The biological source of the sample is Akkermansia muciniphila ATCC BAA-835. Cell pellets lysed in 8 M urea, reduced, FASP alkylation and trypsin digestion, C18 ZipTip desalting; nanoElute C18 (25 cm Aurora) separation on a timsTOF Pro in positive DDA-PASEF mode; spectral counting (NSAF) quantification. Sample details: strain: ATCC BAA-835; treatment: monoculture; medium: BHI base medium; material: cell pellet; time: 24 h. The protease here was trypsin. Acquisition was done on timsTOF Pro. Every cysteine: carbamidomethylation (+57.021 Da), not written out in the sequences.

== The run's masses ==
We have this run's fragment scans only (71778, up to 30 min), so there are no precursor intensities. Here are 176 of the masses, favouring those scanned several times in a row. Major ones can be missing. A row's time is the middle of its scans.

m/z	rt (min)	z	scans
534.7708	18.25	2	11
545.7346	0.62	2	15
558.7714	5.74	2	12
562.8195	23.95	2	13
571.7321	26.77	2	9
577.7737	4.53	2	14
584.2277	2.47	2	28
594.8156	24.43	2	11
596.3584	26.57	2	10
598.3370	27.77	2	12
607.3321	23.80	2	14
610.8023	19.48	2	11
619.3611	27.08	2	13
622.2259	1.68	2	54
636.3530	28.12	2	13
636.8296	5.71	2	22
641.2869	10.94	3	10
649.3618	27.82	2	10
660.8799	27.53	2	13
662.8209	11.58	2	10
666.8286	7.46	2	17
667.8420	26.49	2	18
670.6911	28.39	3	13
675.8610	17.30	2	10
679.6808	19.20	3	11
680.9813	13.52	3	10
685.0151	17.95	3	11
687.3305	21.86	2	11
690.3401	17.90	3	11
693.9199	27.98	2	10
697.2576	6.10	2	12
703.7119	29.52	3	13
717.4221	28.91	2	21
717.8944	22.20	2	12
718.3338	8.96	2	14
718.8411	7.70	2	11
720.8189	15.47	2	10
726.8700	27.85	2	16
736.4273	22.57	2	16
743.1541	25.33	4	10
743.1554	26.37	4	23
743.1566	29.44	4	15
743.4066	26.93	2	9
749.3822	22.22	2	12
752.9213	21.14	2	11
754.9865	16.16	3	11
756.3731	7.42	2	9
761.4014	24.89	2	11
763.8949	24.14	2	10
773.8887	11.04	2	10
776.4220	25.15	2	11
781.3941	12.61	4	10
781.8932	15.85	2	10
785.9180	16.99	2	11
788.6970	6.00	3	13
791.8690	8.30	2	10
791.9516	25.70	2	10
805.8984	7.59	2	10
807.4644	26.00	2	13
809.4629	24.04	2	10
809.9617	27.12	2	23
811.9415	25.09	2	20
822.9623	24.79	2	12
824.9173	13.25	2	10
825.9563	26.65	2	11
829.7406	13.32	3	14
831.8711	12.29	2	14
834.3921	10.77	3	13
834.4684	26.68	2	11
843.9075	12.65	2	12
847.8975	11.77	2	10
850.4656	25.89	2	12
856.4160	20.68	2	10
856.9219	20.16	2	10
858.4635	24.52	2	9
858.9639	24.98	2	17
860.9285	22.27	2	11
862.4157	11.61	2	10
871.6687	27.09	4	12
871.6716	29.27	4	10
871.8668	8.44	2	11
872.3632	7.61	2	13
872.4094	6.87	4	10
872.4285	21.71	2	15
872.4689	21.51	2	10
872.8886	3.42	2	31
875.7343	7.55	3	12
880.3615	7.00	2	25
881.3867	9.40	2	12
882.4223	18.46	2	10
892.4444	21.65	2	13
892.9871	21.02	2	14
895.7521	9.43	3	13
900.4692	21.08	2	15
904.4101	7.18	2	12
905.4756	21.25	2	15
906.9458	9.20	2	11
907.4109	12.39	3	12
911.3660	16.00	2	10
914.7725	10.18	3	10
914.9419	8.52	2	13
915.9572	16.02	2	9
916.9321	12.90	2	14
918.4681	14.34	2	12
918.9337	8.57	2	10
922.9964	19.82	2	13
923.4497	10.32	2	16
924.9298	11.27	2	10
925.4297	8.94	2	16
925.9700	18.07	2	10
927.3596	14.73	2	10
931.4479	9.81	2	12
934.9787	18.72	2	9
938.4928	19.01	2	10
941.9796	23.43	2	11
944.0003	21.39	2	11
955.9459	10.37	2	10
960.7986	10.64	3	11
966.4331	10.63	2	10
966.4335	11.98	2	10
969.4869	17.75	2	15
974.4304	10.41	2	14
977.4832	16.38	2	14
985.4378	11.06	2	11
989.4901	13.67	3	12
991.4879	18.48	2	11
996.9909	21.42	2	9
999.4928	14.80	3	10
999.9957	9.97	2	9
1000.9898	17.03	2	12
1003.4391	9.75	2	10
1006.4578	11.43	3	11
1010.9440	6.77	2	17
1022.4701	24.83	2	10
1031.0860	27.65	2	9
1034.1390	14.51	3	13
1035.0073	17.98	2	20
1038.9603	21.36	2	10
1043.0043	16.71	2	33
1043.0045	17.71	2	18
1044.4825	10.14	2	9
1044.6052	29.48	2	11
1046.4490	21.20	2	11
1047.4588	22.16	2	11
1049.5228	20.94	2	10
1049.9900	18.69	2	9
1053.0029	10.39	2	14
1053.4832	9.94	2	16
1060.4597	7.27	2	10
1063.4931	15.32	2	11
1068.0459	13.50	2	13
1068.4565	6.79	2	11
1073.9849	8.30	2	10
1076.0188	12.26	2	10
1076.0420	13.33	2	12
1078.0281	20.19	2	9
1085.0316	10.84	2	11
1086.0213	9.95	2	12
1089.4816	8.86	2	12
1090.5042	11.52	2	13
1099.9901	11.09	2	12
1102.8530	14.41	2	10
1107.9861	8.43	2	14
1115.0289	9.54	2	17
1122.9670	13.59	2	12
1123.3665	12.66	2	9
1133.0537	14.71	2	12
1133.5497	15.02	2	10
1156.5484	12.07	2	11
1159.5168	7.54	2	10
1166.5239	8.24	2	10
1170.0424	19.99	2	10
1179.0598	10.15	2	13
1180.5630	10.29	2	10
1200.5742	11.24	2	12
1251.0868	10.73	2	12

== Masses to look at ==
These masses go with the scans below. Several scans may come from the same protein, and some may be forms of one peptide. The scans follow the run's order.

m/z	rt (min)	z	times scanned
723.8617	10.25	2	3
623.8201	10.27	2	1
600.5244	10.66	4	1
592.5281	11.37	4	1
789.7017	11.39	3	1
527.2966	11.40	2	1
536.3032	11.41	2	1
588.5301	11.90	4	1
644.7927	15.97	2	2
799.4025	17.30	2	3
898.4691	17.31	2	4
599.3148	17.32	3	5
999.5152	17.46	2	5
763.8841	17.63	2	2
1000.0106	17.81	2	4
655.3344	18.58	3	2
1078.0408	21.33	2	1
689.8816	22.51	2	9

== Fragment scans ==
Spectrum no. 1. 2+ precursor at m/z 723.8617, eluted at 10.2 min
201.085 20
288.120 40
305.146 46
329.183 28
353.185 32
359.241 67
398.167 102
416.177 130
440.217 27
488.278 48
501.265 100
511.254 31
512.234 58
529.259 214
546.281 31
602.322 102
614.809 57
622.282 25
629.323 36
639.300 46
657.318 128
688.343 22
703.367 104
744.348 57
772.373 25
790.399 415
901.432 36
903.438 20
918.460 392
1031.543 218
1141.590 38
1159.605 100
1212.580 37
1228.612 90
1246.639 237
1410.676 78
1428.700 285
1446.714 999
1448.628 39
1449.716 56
Top candidate: AESQLQSTNEAIR
Reliability: 99%
Protein: Polysaccharide deacetylase (Amuc_1500, B2UL49)
Peak assignments:
mz,ion
1446.714,p+
790.399,y7+
918.460,y8+
1246.639,y11+
1031.543,y9+
529.259,b5+
416.177,b4+
657.318,b6+
703.367,y6+
398.167,b4-H2O+
602.322,y5+
1159.605,y10+
501.265,a5+
1228.612,y11-H2O+
359.241,y3+
512.234,b5-NH3+
744.348,b7+
614.809,y11-H2O++
488.278,y4+
639.300,b6-H2O+
288.120,b3+
1141.590,y10-H2O+
629.323,a6+
901.432,y8-NH3+
511.254,b5-H2O+
329.183,internal SQL
688.343,y12++
201.085,b2+

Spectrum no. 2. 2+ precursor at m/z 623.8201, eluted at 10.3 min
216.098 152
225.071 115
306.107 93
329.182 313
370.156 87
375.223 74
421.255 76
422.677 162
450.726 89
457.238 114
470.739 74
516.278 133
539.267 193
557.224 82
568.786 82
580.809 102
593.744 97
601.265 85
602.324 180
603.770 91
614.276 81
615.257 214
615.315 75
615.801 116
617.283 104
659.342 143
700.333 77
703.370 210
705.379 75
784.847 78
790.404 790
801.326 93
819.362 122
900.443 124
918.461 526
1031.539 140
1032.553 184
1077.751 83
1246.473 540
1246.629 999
Compared with scan 1, the neutral mass is about 200.08 Da lighter. Recurring here: scan 1's y5+, y6+, y7+, y8+ and y9+. Moved by the same mass: scan 1's b4+ to 216.098 (b2+ here), b5+ to 329.182 (b3+ here), b6+ to 457.238 (b4+ here).
Top candidate: SQLQSTNEAIR
Reliability: 99%
Protein: Polysaccharide deacetylase (Amuc_1500, B2UL49)
Peak assignments:
mz,ion
1246.629,p+
790.404,y7+
918.461,y8+
329.182,b3+
703.370,y6+
602.324,y5+
216.098,b2+
1031.539,y9+
516.278,y9++
900.443,y8-H2O+
457.238,b4+
450.726,y8-H2O++

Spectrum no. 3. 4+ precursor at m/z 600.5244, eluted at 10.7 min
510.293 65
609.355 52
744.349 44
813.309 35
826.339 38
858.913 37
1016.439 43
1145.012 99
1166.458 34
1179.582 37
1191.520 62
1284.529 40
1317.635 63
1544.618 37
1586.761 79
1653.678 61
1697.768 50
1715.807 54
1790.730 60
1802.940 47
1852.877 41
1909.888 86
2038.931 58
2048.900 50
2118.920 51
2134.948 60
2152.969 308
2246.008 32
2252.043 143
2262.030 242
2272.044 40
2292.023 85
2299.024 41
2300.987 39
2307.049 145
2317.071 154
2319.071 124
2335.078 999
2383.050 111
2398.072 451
Top candidate: M[+15.9949]VNEGHEVGNHTW[+31.9898]NHVYLSK
Reliability: 80%
Protein: Polysaccharide deacetylase (Amuc_1500, B2UL49), if the peptide is right
Peak assignments:
mz,ion
2152.969,y18+
2252.043,y19+
1909.888,y16+
1586.761,y13+
510.293,y4+
1653.678,b14+
1790.730,b15+
2134.948,y18-H2O+
2038.931,y17+
1715.807,y14+
609.355,y5+
744.349,y12++
1852.877,y15+
1179.582,y9+
813.309,b7+

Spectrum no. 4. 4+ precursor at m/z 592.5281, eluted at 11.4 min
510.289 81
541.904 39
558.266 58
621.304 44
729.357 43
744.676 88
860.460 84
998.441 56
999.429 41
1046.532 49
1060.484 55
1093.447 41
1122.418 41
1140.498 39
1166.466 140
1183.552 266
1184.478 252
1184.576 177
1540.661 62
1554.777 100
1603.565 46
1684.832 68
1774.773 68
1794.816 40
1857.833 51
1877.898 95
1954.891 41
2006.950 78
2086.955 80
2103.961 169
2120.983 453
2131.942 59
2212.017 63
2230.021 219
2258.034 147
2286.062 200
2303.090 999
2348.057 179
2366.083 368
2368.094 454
Top candidate: M[+15.9949]VNEGHEVGNHTWNHVYLSK
Reliability: 90%
Protein: Polysaccharide deacetylase (Amuc_1500, B2UL49)
Peak assignments:
mz,ion
2120.983,y18+
2103.961,y18-NH3+
1554.777,y13+
1877.898,y16+
860.460,y7+
510.289,y4+
2006.950,y17+
1046.532,y8+

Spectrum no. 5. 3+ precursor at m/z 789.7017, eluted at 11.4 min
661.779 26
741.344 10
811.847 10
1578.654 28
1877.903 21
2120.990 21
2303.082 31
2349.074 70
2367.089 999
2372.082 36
Top candidate: M[+15.9949]VNEGHEVGNHTWNHVYLSK
Reliability: 60%
Protein: Polysaccharide deacetylase (Amuc_1500, B2UL49), if the peptide is right
Peak assignments:
mz,ion
2367.089,p+
1877.903,y16+
2120.990,y18+

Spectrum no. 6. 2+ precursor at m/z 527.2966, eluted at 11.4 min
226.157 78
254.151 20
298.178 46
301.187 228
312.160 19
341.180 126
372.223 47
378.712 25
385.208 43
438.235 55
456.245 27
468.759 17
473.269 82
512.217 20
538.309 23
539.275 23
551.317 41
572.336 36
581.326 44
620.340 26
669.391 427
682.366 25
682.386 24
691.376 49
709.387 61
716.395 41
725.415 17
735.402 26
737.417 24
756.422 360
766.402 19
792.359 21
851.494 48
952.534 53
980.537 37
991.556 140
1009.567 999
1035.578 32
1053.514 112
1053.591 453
Top candidate: TT[-18.0106]ISPVTAPGK
Reliability: 60%
Could also be: T[-18.0106]TISPVTAPGK, probability 20%
Same sequence; the site is what is uncertain.
Protein: Polysaccharide deacetylase (Amuc_1500, B2UL49), if the peptide is right
Peak assignments for the first candidate:
mz,ion
1053.591,p+
669.391,y7+
756.422,y8+
301.187,y3+
473.269,y5+
952.534,y10+
851.494,y9-H2O+
372.223,y4+
298.178,b3+
581.326,b6+
385.208,b4+
572.336,y6+
456.245,y5-NH3+
735.402,b8-H2O+
378.712,y8++
682.386,b7+

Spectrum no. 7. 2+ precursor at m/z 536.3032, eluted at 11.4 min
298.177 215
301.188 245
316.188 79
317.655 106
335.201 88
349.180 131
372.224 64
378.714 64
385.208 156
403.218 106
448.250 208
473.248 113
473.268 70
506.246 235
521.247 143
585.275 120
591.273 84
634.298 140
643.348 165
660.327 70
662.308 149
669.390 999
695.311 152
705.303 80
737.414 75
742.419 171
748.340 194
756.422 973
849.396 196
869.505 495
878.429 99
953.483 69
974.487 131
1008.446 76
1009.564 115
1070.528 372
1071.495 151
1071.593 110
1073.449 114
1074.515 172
Top candidate: TTISPVTAPGK
Reliability: 99%
Protein: Polysaccharide deacetylase (Amuc_1500, B2UL49)
Peak assignments:
mz,ion
669.390,y7+
756.422,y8+
869.505,y9+
301.188,y3+
298.177,b3-H2O+
385.208,b4-H2O+
403.218,b4+
335.201,y7++
316.188,b3+
473.268,y5+
372.224,y4+
378.714,y8++

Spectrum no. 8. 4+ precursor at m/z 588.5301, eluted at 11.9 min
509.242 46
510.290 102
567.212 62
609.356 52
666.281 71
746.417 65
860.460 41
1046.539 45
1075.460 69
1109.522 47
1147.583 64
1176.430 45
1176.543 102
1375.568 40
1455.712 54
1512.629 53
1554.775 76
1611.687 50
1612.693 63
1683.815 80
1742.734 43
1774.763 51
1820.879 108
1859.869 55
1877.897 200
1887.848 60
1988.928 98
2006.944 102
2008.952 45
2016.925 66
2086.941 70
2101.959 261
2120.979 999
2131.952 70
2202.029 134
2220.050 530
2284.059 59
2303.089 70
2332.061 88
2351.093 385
Against scan 4, the neutral mass is about 15.99 Da lighter. Recurring here: that scan's y4+, y7+, y8+, y13+, y16+, y17+ and y18+.
Top candidate: MVNEGHEVGNHTWNHVYLSK
Reliability: 99%
Protein: Polysaccharide deacetylase (Amuc_1500, B2UL49)
Peak assignments:
mz,ion
2120.979,y18+
2220.050,y19+
2351.093,p+
1877.897,y16+
2202.029,y19-H2O+
1820.879,y15+
2006.944,y17+
510.290,y4+
1988.928,y17-H2O+
1683.815,y14+
1554.775,y13+
746.417,y6+
1147.583,y9+
1455.712,y12+
609.356,y5+
1046.539,y8+
1742.734,b15+
860.460,y7+

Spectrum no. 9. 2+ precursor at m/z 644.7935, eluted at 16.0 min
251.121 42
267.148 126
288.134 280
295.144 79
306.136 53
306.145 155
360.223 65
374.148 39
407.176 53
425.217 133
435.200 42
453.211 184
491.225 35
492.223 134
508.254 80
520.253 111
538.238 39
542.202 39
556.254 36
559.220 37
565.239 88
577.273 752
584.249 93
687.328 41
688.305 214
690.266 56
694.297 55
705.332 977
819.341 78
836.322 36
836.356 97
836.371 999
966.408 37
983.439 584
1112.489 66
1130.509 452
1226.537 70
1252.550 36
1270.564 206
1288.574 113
Top candidate: GTFFMQGCNVK
Reliability: 99%
Protein: Polysaccharide deacetylase (Amuc_1500, B2UL49)
Peak assignments:
mz,ion
836.371,y7+
705.332,y6+
577.273,y5+
983.439,y8+
1130.509,y9+
288.134,b3-H2O+
688.305,y6-NH3+
453.211,b4+
306.145,b3+
492.223,y8++
425.217,a4+
267.148,internal FF-CO
1288.574,p+
520.253,y4+
584.249,b5+
295.144,internal FF
819.341,y7-NH3+
360.223,y3+
694.297,b6-H2O+
407.176,internal FMQ
435.200,b4-H2O+
374.148,internal CNV
966.408,y8-NH3+
556.254,a5+

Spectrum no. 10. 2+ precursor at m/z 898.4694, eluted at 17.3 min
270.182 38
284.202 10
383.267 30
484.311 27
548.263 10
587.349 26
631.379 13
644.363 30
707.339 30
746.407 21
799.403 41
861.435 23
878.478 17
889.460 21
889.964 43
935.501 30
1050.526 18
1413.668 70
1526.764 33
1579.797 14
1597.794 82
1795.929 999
Top candidate: VVALTFDDGPHGTLTPR
Reliability: 99%
Protein: Polysaccharide deacetylase (Amuc_1500, B2UL49)
Peak assignments:
mz,ion
1795.929,p+
1597.794,y15+
1413.668,y13+
889.964,p-NH3++
799.403,y15++
270.182,b3+
1526.764,y14+
935.501,y9+
707.339,y13++
383.267,b4+
644.363,y6+
484.311,b5+
587.349,y5+
861.435,b8+
746.407,b7+
889.460,p-H2O++
1050.526,y10+
878.478,y8+
1579.797,y15-H2O+
631.379,b6+

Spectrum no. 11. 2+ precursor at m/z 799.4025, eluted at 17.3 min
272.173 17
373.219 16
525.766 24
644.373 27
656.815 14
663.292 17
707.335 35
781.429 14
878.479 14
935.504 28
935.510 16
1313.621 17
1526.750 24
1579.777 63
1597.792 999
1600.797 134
Against scan 10, this peptide measures about 198.13 Da lighter. Recurring here: scan 10's y6+, y8+, y9+, y13++ and y14+. Shifted by that mass: that scan's b8+ to 663.292 (b6+ here).
Top candidate: ALTFDDGPHGTLTPR
Reliability: 99%
Protein: Polysaccharide deacetylase (Amuc_1500, B2UL49)
Peak assignments:
mz,ion
1597.792,p+
707.335,y13++
935.504,y9+
644.373,y6+
1526.750,y14+
525.766,y10++
663.292,b6+
272.173,y2+
373.219,y3+
656.815,y12++
878.479,y8+
781.429,y7+

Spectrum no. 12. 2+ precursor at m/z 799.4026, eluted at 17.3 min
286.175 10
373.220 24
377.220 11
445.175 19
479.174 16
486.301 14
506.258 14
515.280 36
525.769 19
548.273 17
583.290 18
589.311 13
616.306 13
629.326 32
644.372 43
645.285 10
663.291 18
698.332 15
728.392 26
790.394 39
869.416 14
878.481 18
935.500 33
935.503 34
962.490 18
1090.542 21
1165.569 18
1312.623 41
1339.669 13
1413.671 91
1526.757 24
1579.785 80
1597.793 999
Same precursor as scan 11 and at about the same time. Shared peaks include that scan's b6+, y3+, y6+, y8+, y9+, y10++ and y14+.
Top candidate: ALTFDDGPHGTLTPR
Reliability: 99%
Protein: Polysaccharide deacetylase (Amuc_1500, B2UL49)
Peak assignments:
mz,ion
1597.793,p+
1413.671,y13+
644.372,y6+
1312.623,y12+
790.394,p-H2O++
935.503,y9+
373.220,y3+
1526.757,y14+
525.769,y10++
663.291,b6+
1165.569,y11+
878.481,y8+
548.273,b5+
479.174,internal TFDD
698.332,y13-H2O++
486.301,y4+
286.175,b3+
645.285,b6-H2O+

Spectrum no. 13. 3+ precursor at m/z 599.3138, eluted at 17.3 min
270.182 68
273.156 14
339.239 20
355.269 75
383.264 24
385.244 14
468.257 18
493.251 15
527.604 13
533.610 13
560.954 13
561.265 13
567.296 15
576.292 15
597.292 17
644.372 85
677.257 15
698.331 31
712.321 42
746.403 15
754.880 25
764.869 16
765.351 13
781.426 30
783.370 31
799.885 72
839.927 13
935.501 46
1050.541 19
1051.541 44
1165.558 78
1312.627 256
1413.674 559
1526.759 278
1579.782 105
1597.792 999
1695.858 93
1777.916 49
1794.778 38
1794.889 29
The same neutral mass as scan 10, in a different charge state and at about the same time. Shared peaks include that scan's b4+, b7+, y6+, y9+, y10+, y13+, y14+ and y15+.
Top candidate: VVALTFDDGPHGTLTPR
Reliability: 99%
Protein: Polysaccharide deacetylase (Amuc_1500, B2UL49)
Peak assignments:
mz,ion
1597.792,y15+
1413.674,y13+
1526.759,y14+
1312.627,y12+
1579.782,y15-H2O+
644.372,y6+
1165.558,y11+
355.269,a4+
270.182,b3+
935.501,y9+
698.331,y13-H2O++
781.426,y7+
754.880,y14-H2O++
383.264,b4+
1050.541,y10+
468.257,y9++
746.403,b7+
385.244,internal VALT
839.927,y16-H2O++

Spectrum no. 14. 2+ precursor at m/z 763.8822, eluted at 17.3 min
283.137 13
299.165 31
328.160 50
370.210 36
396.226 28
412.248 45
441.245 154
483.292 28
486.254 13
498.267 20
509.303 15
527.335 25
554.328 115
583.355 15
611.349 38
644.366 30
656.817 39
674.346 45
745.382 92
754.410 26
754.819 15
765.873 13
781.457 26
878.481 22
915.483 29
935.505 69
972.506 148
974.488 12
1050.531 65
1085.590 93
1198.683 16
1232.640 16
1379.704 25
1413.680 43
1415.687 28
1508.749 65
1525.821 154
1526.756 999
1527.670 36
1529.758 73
Against scan 11, the neutral mass is about 71.04 Da lighter. Shared peaks include that scan's y6+, y8+, y9+ and y12++.
Top candidate: LTFDDGPHGTLTPR
Reliability: 90%
Protein: Polysaccharide deacetylase (Amuc_1500, B2UL49)
Peak assignments:
mz,ion
1526.756,p+
935.505,y9+
1050.531,y10+
1413.680,y13+
656.817,y12++
644.366,y6+
878.481,y8+

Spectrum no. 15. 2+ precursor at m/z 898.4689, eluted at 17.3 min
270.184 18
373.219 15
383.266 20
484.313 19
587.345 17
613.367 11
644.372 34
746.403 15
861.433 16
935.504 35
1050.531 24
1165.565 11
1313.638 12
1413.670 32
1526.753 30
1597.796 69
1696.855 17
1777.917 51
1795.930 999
The same precursor as scan 10 and at about the same time. Shared peaks include that scan's b8+, y5+, y6+, y9+, y10+, y13+, y14+ and y15+.
Top candidate: VVALTFDDGPHGTLTPR
Reliability: 99%
Protein: Polysaccharide deacetylase (Amuc_1500, B2UL49)
Peak assignments:
mz,ion
1795.930,p+
1597.796,y15+
935.504,y9+
644.372,y6+
1413.670,y13+
1526.753,y14+
1050.531,y10+
383.266,b4+
484.313,b5+
270.184,b3+
587.345,y5+
1696.855,y16+
861.433,b8+
373.219,y3+
746.403,b7+
1165.565,y11+
613.367,b6-H2O+

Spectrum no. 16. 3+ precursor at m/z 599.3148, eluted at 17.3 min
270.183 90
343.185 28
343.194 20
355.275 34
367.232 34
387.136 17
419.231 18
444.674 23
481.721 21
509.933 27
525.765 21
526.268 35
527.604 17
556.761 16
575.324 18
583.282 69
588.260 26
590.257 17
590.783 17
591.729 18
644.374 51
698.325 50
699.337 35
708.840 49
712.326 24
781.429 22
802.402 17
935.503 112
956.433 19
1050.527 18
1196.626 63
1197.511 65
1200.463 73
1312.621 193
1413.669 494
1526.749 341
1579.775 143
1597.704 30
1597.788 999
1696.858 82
The same neutral mass as scan 15, in a different charge state and at about the same time. Recurring here: scan 15's b3+, y6+, y9+, y10+, y13+, y14+, y15+ and y16+.
Top candidate: VVALTFDDGPHGTLTPR
Reliability: 99%
Protein: Polysaccharide deacetylase (Amuc_1500, B2UL49)
Peak assignments:
mz,ion
1597.788,y15+
1413.669,y13+
1526.749,y14+
1312.621,y12+
1579.775,y15-H2O+
935.503,y9+
270.183,b3+
1696.858,y16+
583.282,y11++
644.374,y6+
698.325,y13-H2O++
781.429,y7+
525.765,y10++
1050.527,y10+
802.402,b16-H2O++

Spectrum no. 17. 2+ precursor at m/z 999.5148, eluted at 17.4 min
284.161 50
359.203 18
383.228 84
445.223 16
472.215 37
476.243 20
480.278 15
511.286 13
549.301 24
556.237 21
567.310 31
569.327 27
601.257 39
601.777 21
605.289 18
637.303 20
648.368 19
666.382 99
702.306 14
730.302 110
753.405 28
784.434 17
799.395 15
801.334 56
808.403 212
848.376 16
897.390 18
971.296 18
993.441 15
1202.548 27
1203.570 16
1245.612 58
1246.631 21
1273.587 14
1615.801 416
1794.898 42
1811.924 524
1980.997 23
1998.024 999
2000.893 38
Top candidate: SVPVPSVSPSYNNTPLSPR
Reliability: 99%
Protein: Polysaccharide deacetylase (Amuc_1500, B2UL49)
Peak assignments:
mz,ion
1998.024,p+
1811.924,y17+
1615.801,y15+
808.403,y15++
666.382,b7+
383.228,b4+
1245.612,y11+
284.161,b3+
1794.898,y17-NH3+
567.310,b6+
753.405,b8+
549.301,b6-H2O+
648.368,b7-H2O+
359.203,y3+
784.434,y7+
799.395,y15-H2O++
480.278,b5+

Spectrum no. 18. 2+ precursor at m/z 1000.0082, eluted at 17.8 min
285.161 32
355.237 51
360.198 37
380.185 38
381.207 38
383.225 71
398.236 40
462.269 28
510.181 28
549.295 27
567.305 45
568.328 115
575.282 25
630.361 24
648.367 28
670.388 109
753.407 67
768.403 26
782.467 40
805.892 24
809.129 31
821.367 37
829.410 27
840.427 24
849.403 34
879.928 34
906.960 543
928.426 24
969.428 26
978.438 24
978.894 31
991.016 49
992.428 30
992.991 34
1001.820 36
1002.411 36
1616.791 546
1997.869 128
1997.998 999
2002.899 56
Top candidate: SVPVPSVSPSYNDTPLSPR
Reliability: 90%
Protein: Polysaccharide deacetylase (Amuc_1500, B2UL49) (or a close relative)
Peak assignments:
mz,ion
1616.791,y15+
906.960,y17++
670.388,y6+
383.225,b4+
753.407,b8+
991.016,p-H2O++
567.305,b6+
462.269,b5-H2O+
648.367,b7-H2O+
549.295,b6-H2O+
768.403,y7-NH3+
575.282,y10++

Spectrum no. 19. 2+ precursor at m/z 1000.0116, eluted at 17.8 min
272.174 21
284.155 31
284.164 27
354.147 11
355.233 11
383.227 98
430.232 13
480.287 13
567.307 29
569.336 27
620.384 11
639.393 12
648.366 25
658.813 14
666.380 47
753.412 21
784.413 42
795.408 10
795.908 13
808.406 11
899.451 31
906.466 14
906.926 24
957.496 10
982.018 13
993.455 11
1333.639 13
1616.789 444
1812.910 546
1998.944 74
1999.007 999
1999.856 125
The same precursor as scan 18 and at about the same time. Recurring here: that scan's b4+, b6+, b8+ and y15+.
Top candidate: SVPVPSVSPSYNDTPLSPR
Reliability: 99%
Protein: Polysaccharide deacetylase (Amuc_1500, B2UL49) (or a close relative)
Peak assignments:
mz,ion
1999.007,p+
1812.910,y17+
1616.789,y15+
383.227,b4+
666.380,b7+
899.451,y8+
567.307,b6+
284.164,b3+
569.336,y5+
648.366,b7-H2O+
753.412,b8+
272.174,y2+
658.813,y12-NH3++
480.287,b5+
1333.639,y12+
355.233,a4+

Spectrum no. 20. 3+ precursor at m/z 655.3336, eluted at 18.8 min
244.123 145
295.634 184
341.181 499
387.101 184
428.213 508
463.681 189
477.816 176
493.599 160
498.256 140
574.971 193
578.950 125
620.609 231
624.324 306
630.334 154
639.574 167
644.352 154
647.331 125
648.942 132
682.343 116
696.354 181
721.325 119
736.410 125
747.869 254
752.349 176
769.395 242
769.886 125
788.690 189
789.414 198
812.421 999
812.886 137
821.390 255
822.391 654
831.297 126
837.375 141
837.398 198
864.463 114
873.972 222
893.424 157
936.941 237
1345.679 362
Top candidate: unassigned

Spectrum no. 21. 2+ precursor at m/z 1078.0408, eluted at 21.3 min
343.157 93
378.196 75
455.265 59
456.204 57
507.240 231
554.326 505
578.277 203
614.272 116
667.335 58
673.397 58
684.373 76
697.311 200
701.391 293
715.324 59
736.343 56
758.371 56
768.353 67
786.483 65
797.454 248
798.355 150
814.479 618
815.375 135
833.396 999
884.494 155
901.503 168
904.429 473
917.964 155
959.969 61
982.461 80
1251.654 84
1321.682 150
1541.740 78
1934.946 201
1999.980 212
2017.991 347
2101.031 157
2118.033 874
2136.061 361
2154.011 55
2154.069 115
Top candidate: no confident match

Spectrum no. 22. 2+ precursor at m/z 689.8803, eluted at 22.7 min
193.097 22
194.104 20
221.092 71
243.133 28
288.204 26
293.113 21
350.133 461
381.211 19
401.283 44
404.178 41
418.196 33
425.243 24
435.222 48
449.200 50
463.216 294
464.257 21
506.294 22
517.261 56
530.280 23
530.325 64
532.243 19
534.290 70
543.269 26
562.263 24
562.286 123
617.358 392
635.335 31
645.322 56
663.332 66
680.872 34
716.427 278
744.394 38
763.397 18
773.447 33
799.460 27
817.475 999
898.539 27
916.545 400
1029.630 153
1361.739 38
Top candidate: GYELVTVSELIR
Reliability: 99%
Protein: Polysaccharide deacetylase (Amuc_1500, B2UL49)
Peak assignments:
mz,ion
817.475,y7+
350.133,b3+
916.545,y8+
617.358,y5+
463.216,b4+
716.427,y6+
1029.630,y9+
562.286,b5+
221.092,b2+
534.290,a5+
663.332,b6+
530.325,y4+
645.322,b6-H2O+
435.222,a4+
401.283,y3+
744.394,b7-H2O+
680.872,p-H2O++
635.335,a6+
243.133,internal EL
799.460,y7-H2O+
898.539,y8-H2O+
288.204,y2+
193.097,a2+
293.113,internal YE

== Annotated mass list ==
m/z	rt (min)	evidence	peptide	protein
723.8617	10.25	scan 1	AESQLQSTNEAIR	Polysaccharide deacetylase (B2UL49)
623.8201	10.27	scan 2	SQLQSTNEAIR	Polysaccharide deacetylase (B2UL49)
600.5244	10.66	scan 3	M[+15.9949]VNEGHEVGNHTW[+31.9898]NHVYLSK (uncertain)	Polysaccharide deacetylase (B2UL49), if the peptide is right
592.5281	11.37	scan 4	M[+15.9949]VNEGHEVGNHTWNHVYLSK	Polysaccharide deacetylase (B2UL49)
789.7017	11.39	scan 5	M[+15.9949]VNEGHEVGNHTWNHVYLSK (uncertain)	Polysaccharide deacetylase (B2UL49), if the peptide is right
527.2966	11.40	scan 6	TT[-18.0106]ISPVTAPGK (uncertain)	Polysaccharide deacetylase (B2UL49), if the peptide is right
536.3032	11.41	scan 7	TTISPVTAPGK	Polysaccharide deacetylase (B2UL49)
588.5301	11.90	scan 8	MVNEGHEVGNHTWNHVYLSK	Polysaccharide deacetylase (B2UL49)
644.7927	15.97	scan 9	GTFFMQGCNVK	Polysaccharide deacetylase (B2UL49)
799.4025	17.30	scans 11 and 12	ALTFDDGPHGTLTPR	Polysaccharide deacetylase (B2UL49)
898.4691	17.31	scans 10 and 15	VVALTFDDGPHGTLTPR	Polysaccharide deacetylase (B2UL49)
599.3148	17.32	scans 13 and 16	VVALTFDDGPHGTLTPR	Polysaccharide deacetylase (B2UL49)
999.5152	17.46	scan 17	SVPVPSVSPSYNNTPLSPR	Polysaccharide deacetylase (B2UL49)
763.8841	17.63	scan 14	LTFDDGPHGTLTPR	Polysaccharide deacetylase (B2UL49)
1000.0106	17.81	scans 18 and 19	SVPVPSVSPSYNDTPLSPR	Polysaccharide deacetylase (B2UL49) (or a close relative)
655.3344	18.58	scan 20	unlabelled	-
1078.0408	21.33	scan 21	unlabelled	-
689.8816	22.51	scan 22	GYELVTVSELIR	Polysaccharide deacetylase (B2UL49)

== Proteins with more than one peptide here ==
- Scans 1, 2, 4, 7, 8, 9, 10, 11, 12, 13, 14, 15, 16, 17, 18, 19 and 22: 11 peptides of Polysaccharide deacetylase (Amuc_1500, B2UL49). These scans cover residues 34-44, 57-75, 90-106, 118-128, 137-156, 162-174 and 263-274 of its 320 residues. 1 of the peptides could also come from a close relative. Scans 3, 5 and 6 may belong here too.